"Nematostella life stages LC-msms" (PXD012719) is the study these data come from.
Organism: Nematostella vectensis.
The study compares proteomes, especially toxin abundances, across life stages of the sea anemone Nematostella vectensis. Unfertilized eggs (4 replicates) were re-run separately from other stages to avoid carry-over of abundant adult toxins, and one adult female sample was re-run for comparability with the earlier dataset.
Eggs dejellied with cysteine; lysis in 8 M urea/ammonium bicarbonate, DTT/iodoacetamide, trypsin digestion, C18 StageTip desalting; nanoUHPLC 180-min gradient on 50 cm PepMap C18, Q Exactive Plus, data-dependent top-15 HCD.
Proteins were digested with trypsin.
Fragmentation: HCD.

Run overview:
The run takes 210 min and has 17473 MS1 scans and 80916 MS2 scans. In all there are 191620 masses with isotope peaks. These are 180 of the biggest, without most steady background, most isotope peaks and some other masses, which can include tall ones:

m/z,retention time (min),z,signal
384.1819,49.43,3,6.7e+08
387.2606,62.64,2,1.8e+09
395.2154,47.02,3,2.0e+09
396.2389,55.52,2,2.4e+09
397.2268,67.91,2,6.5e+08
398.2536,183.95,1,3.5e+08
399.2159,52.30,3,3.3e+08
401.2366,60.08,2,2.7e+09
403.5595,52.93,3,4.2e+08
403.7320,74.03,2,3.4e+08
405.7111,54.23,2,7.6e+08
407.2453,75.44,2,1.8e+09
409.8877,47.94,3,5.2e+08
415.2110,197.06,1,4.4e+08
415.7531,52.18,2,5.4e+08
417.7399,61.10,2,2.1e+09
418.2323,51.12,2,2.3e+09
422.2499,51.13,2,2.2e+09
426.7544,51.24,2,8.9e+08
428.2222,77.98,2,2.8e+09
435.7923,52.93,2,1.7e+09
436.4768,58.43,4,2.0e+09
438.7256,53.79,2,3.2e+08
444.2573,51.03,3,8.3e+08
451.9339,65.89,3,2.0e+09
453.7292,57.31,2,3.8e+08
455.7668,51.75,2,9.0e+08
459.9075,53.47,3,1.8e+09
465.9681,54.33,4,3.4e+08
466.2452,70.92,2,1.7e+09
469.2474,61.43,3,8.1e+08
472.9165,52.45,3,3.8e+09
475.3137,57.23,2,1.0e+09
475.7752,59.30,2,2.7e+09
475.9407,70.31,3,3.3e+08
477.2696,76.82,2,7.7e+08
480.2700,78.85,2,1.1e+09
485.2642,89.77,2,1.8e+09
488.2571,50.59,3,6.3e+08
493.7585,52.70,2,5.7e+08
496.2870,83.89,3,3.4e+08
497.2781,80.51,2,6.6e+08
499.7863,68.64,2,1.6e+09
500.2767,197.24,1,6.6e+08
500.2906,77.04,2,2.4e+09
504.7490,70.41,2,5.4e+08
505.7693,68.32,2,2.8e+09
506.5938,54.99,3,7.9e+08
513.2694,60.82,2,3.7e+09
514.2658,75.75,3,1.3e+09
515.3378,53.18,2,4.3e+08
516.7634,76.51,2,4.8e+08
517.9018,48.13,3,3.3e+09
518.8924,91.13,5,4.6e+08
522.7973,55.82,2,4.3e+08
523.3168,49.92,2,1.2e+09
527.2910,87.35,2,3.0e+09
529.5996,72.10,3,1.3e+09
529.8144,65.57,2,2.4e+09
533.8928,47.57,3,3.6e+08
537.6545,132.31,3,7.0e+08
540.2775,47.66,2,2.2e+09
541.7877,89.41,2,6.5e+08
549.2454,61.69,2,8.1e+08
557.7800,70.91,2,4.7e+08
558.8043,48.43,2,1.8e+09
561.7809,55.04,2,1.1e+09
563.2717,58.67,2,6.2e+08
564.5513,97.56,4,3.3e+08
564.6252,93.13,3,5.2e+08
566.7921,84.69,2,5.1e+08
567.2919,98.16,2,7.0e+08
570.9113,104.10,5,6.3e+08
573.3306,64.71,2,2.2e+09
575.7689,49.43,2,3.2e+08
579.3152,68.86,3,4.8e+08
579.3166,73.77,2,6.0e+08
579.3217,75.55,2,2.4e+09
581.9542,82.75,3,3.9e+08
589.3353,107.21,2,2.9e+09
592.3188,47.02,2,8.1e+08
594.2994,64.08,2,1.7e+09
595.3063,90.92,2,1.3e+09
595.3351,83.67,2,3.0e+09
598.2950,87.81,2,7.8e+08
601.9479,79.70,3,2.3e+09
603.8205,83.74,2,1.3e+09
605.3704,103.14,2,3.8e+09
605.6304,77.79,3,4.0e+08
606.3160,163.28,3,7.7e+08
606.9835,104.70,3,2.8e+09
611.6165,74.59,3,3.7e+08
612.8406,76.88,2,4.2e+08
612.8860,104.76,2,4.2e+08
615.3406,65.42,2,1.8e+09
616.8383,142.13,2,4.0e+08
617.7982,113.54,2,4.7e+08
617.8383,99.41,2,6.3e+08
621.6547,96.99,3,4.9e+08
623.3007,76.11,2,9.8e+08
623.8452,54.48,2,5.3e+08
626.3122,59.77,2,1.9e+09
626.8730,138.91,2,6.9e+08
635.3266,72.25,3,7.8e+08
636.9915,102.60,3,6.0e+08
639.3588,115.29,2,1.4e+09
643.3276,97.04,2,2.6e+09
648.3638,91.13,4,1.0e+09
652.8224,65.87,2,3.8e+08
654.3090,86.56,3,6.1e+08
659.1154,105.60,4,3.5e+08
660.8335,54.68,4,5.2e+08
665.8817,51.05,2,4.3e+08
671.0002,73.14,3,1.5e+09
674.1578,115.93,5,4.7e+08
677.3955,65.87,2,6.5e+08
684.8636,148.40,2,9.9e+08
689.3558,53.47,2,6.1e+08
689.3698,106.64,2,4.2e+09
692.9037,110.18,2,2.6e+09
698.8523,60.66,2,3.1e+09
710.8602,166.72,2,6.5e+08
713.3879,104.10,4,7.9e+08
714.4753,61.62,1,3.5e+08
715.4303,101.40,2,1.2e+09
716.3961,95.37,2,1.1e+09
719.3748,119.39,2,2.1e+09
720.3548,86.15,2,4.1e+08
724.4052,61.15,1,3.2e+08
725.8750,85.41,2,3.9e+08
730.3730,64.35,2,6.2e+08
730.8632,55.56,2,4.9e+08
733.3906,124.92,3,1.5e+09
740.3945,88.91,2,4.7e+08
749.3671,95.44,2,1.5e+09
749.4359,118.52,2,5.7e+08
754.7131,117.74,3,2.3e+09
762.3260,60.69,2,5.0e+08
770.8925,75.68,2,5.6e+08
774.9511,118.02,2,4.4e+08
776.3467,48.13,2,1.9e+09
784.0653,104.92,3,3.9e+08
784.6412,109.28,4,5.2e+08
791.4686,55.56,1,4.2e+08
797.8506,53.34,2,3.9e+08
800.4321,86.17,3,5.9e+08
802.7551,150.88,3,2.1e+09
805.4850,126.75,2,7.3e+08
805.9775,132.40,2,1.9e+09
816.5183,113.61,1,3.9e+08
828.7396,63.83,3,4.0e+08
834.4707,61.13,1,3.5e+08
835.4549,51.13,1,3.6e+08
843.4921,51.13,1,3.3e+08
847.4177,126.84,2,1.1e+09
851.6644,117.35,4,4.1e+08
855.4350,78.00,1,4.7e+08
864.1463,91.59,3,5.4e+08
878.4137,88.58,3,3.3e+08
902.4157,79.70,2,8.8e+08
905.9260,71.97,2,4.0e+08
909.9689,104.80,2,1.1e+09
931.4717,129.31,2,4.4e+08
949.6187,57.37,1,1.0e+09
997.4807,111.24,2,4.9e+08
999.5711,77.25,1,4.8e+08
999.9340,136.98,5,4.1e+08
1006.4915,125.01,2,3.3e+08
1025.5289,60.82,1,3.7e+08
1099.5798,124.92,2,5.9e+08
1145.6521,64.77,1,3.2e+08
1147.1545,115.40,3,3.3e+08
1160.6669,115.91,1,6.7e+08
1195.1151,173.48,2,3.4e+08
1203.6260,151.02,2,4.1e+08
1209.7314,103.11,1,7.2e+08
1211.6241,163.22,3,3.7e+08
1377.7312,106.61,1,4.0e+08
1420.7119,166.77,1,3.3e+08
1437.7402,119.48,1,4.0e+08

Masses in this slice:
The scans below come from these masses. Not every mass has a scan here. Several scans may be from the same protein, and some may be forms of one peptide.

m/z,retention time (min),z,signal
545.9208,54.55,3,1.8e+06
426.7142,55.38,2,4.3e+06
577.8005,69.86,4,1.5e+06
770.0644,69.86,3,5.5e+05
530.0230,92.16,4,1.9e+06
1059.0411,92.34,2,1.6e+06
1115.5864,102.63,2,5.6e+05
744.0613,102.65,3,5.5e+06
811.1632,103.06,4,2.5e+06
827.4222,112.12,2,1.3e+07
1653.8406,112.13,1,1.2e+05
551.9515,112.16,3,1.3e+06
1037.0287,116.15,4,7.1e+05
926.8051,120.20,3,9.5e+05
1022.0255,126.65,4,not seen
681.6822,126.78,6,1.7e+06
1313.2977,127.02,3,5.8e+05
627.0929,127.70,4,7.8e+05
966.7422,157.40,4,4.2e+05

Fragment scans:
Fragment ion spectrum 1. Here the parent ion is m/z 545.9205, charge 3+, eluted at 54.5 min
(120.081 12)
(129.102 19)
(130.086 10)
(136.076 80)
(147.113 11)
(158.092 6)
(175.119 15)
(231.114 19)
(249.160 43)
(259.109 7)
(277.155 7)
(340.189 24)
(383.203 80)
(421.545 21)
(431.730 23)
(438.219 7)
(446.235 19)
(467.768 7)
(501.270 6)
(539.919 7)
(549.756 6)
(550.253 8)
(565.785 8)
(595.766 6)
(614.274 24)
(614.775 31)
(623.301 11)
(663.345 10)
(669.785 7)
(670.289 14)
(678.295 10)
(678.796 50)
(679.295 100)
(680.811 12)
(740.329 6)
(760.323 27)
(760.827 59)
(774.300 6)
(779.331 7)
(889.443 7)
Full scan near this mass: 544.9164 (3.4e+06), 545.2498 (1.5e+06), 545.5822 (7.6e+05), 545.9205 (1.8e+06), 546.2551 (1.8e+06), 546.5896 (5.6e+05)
Ranking: {"[-17.0265]-QFDDERPYRPSSR": "highly likely, 90%"}
Peak labels: y1 175.119; y4 446.235; y6(2+) 383.203; y7(2+) 431.730; y10(3+) 421.545; b2 259.109; b6 774.300; b9(2+) 595.766; y1-NH3 158.092; y8-NH3(2+) 501.270; y9-NH3(2+) 565.785; y10-NH3(2+) 623.301; y11-NH3(2+) 680.811; b11-H2O(2+) 678.796; b11-NH3(2+) 679.295; a2 231.114; p-H2O(3+) 539.919; immonium F 120.081; immonium Y 136.076

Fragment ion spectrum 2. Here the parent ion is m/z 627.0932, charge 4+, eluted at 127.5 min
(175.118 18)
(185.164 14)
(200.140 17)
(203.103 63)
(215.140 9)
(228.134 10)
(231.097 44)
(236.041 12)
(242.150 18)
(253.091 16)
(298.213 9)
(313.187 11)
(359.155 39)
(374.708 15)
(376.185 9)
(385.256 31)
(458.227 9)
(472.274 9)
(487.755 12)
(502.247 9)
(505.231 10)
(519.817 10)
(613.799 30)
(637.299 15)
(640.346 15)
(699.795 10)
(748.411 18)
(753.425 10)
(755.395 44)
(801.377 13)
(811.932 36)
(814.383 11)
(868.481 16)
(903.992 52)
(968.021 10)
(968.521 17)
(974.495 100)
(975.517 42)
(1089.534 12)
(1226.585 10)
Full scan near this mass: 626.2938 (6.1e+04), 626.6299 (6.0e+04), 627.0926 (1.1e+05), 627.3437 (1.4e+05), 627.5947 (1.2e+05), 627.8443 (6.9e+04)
Ranking: {"TEQVIQALLALVHDPEPEHPLR": "almost certain, 99%"}
Peak labels: y1 175.118; y3 385.256; y6 748.411; y6(2+) 374.708; y8 974.495; y8(2+) 487.755; y9 1089.534; y10 1226.585; y10(2+) 613.799; y13(2+) 755.395; y14(2+) 811.932; y15(2+) 868.481; y16(2+) 903.992; y17(2+) 968.021; b2 231.097; b3 359.155; b4 458.227; a2 203.103; int QV-CO 200.140; int QV 228.134; int IQ 242.150; int HD 253.091; int ALL 298.213; int IQA 313.187; y17(2+) iso1 968.521

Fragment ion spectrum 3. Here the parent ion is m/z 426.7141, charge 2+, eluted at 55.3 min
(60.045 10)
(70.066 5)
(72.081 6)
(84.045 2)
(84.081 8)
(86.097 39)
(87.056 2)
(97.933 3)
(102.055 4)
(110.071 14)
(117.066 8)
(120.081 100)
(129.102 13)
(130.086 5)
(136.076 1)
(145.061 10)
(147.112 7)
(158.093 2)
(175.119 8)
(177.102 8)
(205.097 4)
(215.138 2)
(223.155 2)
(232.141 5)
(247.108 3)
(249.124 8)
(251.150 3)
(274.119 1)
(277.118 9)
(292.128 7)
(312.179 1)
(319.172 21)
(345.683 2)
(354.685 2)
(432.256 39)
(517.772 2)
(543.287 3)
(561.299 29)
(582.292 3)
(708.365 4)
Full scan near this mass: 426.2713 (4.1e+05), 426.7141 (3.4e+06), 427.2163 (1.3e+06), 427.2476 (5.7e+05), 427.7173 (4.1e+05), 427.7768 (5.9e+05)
Ranking: {"SGFELSGR": "almost certain, 99%"}
Peak labels: y1 175.119; y2 232.141; y3 319.172; y4 432.256; y5 561.299; y6 708.365; y6(2+) 354.685; b2 145.061; b3 292.128; y1-NH3 158.093; y5-H2O 543.287; y6-H2O(2+) 345.683; b3-H2O 274.119; a1 60.045; a2 117.066; int GF-CO 177.102; int GF 205.097; int FE-CO 249.124; int FE 277.118; immonium E-H2O 84.045; immonium L/I 86.097; immonium E 102.055; immonium F 120.081

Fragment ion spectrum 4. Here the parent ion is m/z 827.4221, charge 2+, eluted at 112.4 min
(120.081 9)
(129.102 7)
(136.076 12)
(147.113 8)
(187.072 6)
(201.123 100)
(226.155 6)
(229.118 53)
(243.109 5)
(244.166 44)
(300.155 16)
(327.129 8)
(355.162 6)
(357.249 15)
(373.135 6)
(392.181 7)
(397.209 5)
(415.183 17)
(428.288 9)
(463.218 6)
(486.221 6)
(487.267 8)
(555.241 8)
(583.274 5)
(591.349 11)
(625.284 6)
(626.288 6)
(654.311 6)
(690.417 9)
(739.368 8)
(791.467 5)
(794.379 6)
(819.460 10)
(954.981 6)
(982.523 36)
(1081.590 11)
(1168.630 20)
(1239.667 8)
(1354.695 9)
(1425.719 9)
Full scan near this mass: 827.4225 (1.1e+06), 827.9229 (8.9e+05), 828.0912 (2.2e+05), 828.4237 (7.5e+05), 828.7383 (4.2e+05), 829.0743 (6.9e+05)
Ranking: {"DIADASVYEVYALPK": "almost certain, 99%"}
Peak labels: y1 147.113; y2 244.166; y3 357.249; y4 428.288; y5 591.349; y6 690.417; y7 819.460; y8 982.523; y9 1081.590; y10 1168.630; y11 1239.667; y12 1354.695; y13 1425.719; b2 229.118; b3 300.155; b4 415.183; b5 486.221; y1-H2O 129.102; y2-H2O 226.155; b6-H2O 555.241; b7-H2O 654.311; a2 201.123; int AD 187.072; int VYE 392.181; int EVYA 463.218; immonium Y 136.076

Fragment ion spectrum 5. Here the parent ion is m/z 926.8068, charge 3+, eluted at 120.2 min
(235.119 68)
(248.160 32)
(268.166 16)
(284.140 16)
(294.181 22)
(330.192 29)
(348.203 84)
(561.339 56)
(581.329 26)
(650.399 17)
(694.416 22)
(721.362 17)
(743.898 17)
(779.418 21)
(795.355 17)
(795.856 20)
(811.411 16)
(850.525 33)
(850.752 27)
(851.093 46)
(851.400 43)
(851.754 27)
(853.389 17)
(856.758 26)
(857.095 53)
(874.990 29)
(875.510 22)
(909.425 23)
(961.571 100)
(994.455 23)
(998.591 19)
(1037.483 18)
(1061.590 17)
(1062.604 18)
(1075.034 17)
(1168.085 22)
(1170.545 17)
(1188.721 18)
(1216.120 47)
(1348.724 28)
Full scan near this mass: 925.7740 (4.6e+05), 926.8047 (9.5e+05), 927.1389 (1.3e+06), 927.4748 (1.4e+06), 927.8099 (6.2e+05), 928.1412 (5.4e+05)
Ranking: {"LPHPWYIAEDAHC[+57.0215]NLPAVLGYLTK": "highly likely, 90%"}
Peak labels: y2 248.160; y5 581.329; y6 694.416; y9 961.571; y12 1348.724; y21(2+) 1216.120; y22(3+) 856.758; b3 348.203; b13(2+) 795.856; b15(2+) 909.425; b3-H2O 330.192; int PAV 268.166; y22(3+) iso1 857.095

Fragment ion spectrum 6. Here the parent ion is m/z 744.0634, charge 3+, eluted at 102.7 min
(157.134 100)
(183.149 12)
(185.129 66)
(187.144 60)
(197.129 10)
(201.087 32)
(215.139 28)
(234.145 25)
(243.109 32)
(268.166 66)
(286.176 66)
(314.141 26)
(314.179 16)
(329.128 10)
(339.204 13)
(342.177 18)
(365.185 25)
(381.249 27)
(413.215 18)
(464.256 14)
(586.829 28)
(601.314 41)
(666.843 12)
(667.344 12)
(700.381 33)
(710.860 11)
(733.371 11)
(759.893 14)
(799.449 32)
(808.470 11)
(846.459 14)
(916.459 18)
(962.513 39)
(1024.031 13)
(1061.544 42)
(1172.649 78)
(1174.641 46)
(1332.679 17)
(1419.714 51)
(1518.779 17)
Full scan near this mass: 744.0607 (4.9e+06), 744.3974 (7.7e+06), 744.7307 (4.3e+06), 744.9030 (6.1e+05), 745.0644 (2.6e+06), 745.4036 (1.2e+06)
Ranking: {"AITIANQVSC[+57.0215]PLYVVHVMSK": "almost certain, 99%"}
Peak labels: y2 234.145; y3 365.185; y4 464.256; y5 601.314; y6 700.381; y7 799.449; y8 962.513; y10 1172.649; y10(2+) 586.829; y11 1332.679; y11(2+) 666.843; y12 1419.714; y13 1518.779; y13(2+) 759.893; y16(2+) 916.459; b2 185.129; b3 286.176; y6-NH3(2+) 342.177; b3-H2O 268.166; b4-H2O 381.249; a2 157.134; int IT-CO 187.144; int IT-H2O 197.129; int IT 215.139; int NQ 243.109; int ANQV 413.215; y11(2+) iso1 667.344

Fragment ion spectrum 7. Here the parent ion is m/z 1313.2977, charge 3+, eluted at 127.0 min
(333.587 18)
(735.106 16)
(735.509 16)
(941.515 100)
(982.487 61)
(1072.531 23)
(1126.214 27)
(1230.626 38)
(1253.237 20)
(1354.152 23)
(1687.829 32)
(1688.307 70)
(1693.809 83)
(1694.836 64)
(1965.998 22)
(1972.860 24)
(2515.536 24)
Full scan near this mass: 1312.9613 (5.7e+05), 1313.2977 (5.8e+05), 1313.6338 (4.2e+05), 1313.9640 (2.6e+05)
Ranking: unknown

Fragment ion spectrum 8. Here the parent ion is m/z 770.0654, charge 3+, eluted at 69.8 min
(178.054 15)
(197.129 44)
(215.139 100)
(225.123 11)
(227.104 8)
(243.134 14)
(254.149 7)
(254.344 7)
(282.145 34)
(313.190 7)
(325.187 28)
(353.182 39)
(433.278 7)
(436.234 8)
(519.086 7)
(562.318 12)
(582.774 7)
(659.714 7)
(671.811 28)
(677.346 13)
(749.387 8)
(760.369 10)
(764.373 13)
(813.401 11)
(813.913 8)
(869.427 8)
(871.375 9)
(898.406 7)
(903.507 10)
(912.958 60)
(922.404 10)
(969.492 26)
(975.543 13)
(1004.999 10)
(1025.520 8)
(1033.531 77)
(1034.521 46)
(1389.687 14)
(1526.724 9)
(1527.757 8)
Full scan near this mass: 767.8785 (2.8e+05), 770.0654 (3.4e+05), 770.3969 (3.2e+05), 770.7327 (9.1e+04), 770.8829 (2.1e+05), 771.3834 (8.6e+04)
Ranking: {"EIGAIAQVHAENGDLIDESAKK": "almost certain, 99%"}
Peak labels: y4 433.278; y5 562.318; y6 677.346; y8 903.507; y13 1389.687; y14 1526.724; y15(2+) 813.401; y17(2+) 912.958; y18(2+) 969.492; y19(2+) 1004.999; y20(2+) 1033.531; b2 243.134; b2-H2O 225.123; b3-H2O 282.145; b4-H2O 353.182; a2 215.139

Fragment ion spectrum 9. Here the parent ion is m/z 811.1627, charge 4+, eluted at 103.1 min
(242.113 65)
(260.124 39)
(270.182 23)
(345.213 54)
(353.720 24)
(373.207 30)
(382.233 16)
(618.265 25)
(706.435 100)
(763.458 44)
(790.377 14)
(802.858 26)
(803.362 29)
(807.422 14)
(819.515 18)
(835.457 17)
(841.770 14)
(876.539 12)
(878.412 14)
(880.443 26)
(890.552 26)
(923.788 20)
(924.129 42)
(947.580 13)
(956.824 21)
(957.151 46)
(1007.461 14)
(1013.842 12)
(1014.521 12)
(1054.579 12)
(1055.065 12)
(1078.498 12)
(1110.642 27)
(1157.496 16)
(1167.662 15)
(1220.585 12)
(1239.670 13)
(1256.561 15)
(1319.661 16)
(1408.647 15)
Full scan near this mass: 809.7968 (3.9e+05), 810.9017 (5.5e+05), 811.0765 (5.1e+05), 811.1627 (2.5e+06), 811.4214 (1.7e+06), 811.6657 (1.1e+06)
Ranking: {"TTGVVFDSGDGVSHNVPIYEGYALPH[+57.0215]AILR": "less likely, 35%", "other": "more likely than not, 65%"}
Peak labels: y6 763.458; y6(2+) 382.233; y7 876.539; y8 947.580; y9 1110.642; y10 1167.662; y14(2+) 835.457; y28(3+) 1013.842; b3 260.124; b3-H2O 242.113

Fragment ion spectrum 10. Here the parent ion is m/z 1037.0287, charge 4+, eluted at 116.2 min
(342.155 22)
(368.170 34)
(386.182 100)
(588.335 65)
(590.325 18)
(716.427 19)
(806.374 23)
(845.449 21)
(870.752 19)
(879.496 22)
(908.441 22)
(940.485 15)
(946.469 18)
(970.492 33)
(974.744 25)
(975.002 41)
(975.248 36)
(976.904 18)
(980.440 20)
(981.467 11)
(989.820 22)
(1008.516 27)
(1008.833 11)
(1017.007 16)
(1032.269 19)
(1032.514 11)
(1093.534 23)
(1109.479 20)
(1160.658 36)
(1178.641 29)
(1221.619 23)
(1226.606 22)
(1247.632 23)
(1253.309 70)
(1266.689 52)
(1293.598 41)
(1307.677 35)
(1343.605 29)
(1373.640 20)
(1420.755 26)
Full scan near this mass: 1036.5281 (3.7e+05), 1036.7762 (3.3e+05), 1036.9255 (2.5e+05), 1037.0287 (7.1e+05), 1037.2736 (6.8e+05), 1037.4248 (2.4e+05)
Ranking: {"FTHPGDYLVVEDTHPGIYVHAGFGLLEGLEYKPVGTSK via the M+2 peak": "highly likely, 90%"}
Peak labels: y6 588.335; y7 716.427; y8 879.496; y11 1178.641; y12 1307.677; y13 1420.755; y24(2+) 1266.689; y35(3+) 1253.309; b3 386.182; b12 1373.640; b14(2+) 806.374; b24(3+) 870.752; b25(3+) 908.441; b3-H2O 368.170; p-NH3(4+) 1032.269; p-NH3(4+) iso1 1032.514

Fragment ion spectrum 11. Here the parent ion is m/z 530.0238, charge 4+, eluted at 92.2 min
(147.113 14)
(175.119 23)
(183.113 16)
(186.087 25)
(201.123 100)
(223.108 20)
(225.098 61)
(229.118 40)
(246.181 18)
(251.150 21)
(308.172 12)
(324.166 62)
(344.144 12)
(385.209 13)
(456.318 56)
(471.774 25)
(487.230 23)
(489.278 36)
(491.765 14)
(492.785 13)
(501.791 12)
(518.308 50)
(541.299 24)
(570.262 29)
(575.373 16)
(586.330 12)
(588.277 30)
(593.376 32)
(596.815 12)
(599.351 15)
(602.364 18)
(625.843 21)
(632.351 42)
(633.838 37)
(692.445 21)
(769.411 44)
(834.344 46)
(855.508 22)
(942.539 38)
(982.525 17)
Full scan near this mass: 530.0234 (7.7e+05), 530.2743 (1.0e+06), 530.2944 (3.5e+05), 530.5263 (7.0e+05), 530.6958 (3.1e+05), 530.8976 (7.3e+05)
Ranking: {"SHVYTMDIDLSYVHPIVK": "almost certain, 99%"}
Peak labels: y1 147.113; y2 246.181; y4 456.318; y5 593.376; y6 692.445; y7 855.508; y8 942.539; y8(2+) 471.774; b2 225.098; b3 324.166; b4 487.230; b5 588.277; b7 834.344; b5-H2O 570.262; int LS-H2O 183.113; int LS 201.123; int DI 229.118; int DID 344.144

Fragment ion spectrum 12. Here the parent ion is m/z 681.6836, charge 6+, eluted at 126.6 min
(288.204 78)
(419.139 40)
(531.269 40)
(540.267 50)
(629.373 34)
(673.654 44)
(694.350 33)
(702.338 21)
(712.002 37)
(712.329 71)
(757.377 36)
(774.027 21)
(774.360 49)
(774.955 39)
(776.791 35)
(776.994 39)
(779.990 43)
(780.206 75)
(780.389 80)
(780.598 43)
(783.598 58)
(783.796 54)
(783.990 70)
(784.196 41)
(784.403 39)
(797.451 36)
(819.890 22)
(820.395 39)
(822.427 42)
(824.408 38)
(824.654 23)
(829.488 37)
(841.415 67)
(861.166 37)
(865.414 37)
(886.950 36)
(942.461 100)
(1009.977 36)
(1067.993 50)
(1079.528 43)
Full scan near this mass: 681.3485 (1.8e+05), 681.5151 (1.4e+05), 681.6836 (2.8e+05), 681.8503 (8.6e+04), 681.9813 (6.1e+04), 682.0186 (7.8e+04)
Ranking: {"GILSLRYPIEHGIVTNWDDMEKIWHHTFYNELR via the M+2 peak": "about even, 55%", "GILTLKYPIEHGIVTNWDDM[+15.9949]EKIWHHTFYNELR": "less likely, 30%", "other": "less likely, 15%"}
Different peptides fit this precursor.
Peak labels (top candidate): y2 288.204; y5 694.350; y6 841.415; y7 942.461; y8 1079.528; y8(2+) 540.267; y12(2+) 822.427; y13(2+) 886.950; y15(2+) 1009.977; y15(3+) 673.654; y16(3+) 712.002; y17(3+) 774.027; b14(2+) 774.955; y6-NH3 824.408; y8-H2O(2+) 531.269; y17(3+) iso1 774.360

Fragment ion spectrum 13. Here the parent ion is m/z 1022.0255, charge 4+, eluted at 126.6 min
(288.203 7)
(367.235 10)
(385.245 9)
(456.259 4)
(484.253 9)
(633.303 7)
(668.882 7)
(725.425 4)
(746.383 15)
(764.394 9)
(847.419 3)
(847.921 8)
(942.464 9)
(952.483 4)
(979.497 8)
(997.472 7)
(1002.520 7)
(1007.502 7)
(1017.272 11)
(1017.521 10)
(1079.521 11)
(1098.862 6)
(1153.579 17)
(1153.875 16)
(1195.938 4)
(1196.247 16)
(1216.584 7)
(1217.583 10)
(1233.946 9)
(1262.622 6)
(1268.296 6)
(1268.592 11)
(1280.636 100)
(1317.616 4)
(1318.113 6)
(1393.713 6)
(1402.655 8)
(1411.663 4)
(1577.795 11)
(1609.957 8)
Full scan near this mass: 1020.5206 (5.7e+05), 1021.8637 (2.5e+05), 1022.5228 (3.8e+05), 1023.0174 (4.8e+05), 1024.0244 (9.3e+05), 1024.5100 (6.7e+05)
Ranking: {"GILSLRYPIEHGIVTNWDDMEKIWHHTFYNELR via the M+2 peak": "highly likely, 85%", "other": "less likely, 15%"}
Peak labels: y2 288.203; y7 942.464; y8 1079.521; y9 1216.584; y10 1402.655; y14(2+) 952.483; y20(2+) 1317.616; b12(2+) 668.882; b13(2+) 725.425; p-NH3(4+) 1017.272; p-NH3(4+) iso1 1017.521; y9 iso1 1217.583; y20(2+) iso1 1318.113

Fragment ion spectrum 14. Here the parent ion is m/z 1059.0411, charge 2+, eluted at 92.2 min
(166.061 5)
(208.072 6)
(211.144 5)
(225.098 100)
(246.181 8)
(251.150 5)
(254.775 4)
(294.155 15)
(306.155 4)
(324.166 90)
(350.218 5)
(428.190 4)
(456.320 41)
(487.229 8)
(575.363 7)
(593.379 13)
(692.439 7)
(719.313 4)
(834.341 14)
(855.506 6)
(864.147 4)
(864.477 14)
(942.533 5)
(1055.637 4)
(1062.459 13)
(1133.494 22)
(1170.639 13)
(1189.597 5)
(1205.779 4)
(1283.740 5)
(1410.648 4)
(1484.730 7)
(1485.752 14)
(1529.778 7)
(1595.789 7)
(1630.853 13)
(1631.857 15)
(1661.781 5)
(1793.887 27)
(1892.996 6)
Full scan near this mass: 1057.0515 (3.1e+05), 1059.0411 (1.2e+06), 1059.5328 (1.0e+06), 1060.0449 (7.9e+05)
The same neutral mass as scan 11, at another charge and at about the same time. Shared peaks include that scan's b4, b7, y2, y4, y5, y6, y7 and y8.
Ranking: {"SHVYTMDIDLSYVHPIVK": "almost certain, 99%"}
Peak labels: y2 246.181; y4 456.320; y5 593.379; y6 692.439; y7 855.506; y8 942.533; y9 1055.637; y10 1170.639; y11 1283.740; y13 1529.778; y14 1630.853; y15 1793.887; y16 1892.996; b2 225.098; b3 324.166; b4 487.229; b6 719.313; b7 834.341; b9 1062.459; b14 1661.781; b3-H2O 306.155; int PI 211.144; y14 iso1 1631.857

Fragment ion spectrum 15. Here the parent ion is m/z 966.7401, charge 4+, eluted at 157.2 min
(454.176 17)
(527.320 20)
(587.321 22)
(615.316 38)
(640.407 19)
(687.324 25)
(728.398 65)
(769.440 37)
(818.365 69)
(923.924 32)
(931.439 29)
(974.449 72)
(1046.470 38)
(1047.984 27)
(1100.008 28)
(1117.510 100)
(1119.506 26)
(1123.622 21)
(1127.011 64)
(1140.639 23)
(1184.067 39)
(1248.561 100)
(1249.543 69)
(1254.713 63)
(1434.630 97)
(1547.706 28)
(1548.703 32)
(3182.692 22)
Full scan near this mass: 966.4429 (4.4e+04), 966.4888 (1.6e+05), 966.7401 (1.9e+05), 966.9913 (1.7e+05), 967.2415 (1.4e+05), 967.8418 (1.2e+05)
Ranking: {"LMLQEIKPSTIIEIGTFTGGNALWMADLMMNHGTK via the M+2 peak": "highly likely, 90%"}
Peak labels: y6 687.324; y7 818.365; y8 931.439; y9 1046.470; y10 1117.510; y11 1248.561; y12 1434.630; y13 1547.706; y17(2+) 923.924; y18(2+) 974.449; y19(2+) 1047.984; y21(2+) 1127.011; b5 615.316; b6 728.398; b11 1254.713; b10-H2O 1123.622; a5 587.321; y13 iso1 1548.703

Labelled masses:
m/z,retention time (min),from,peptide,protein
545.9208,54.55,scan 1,[-17.0265]-QFDDERPYRPSSR,dihydropyrimidinase (A7RPQ7)
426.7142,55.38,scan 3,SGFELSGR,dihydropyrimidinase (A7RPQ7)
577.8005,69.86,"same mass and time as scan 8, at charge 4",EIGAIAQVHAENGDLIDESAKK,dihydropyrimidinase (A7RPQ7)
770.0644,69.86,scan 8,EIGAIAQVHAENGDLIDESAKK,dihydropyrimidinase (A7RPQ7)
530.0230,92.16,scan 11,SHVYTMDIDLSYVHPIVK,G-protein coupled receptors family 1 profile domain-containing protein (A7RXX4)
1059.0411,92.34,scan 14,SHVYTMDIDLSYVHPIVK,G-protein coupled receptors family 1 profile domain-containing protein (A7RXX4)
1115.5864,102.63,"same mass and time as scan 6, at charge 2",AITIANQVSC[+57.0215]PLYVVHVMSK,dihydropyrimidinase (A7RPQ7)
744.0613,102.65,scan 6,AITIANQVSC[+57.0215]PLYVVHVMSK,dihydropyrimidinase (A7RPQ7)
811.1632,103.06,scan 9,TTGVVFDSGDGVSHNVPIYEGYALPH[+57.0215]AILR (only a guess),"a variant or close relative of Actin (A7RU31), if the peptide is right"
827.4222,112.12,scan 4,DIADASVYEVYALPK,40S ribosomal protein S26 (A7RG86)
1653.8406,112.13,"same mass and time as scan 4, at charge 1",DIADASVYEVYALPK,40S ribosomal protein S26 (A7RG86)
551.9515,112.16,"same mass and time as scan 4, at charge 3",DIADASVYEVYALPK,40S ribosomal protein S26 (A7RG86)
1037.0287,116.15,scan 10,FTHPGDYLVVEDTHPGIYVHAGFGLLEGLEYKPVGTSK via the M+2 peak,G-protein coupled receptors family 1 profile domain-containing protein (A7RXX4)
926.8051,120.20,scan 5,LPHPWYIAEDAHC[+57.0215]NLPAVLGYLTK,G-protein coupled receptors family 1 profile domain-containing protein (A7RXX4)
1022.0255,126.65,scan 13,GILSLRYPIEHGIVTNWDDMEKIWHHTFYNELR via the M+2 peak,a variant or close relative of Actin (A7RU31)
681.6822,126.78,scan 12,GILSLRYPIEHGIVTNWDDMEKIWHHTFYNELR via the M+2 peak (uncertain),"a variant or close relative of Actin (A7RU31), if the peptide is right"
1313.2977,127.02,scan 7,not assigned,-
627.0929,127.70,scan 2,TEQVIQALLALVHDPEPEHPLR,E2 ubiquitin-conjugating enzyme (A7SRR4)
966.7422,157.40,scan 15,LMLQEIKPSTIIEIGTFTGGNALWMADLMMNHGTK via the M+2 peak,G-protein coupled receptors family 1 profile domain-containing protein (A7RXX4)

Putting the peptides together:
- Scans 1, 3, 6 and 8: 4 peptides of dihydropyrimidinase (NEMVEDRAFT_v1g161336, A7RPQ7). These scans cover residues 184-205, 233-252 and 534-554 of its 569 residues.
- Scans 5, 10, 11, 14 and 15: 4 peptides of G-protein coupled receptors family 1 profile domain-containing protein (NEMVEDRAFT_v1g241447, A7RXX4). These scans cover residues 159-211 and 238-299 of its 674 residues.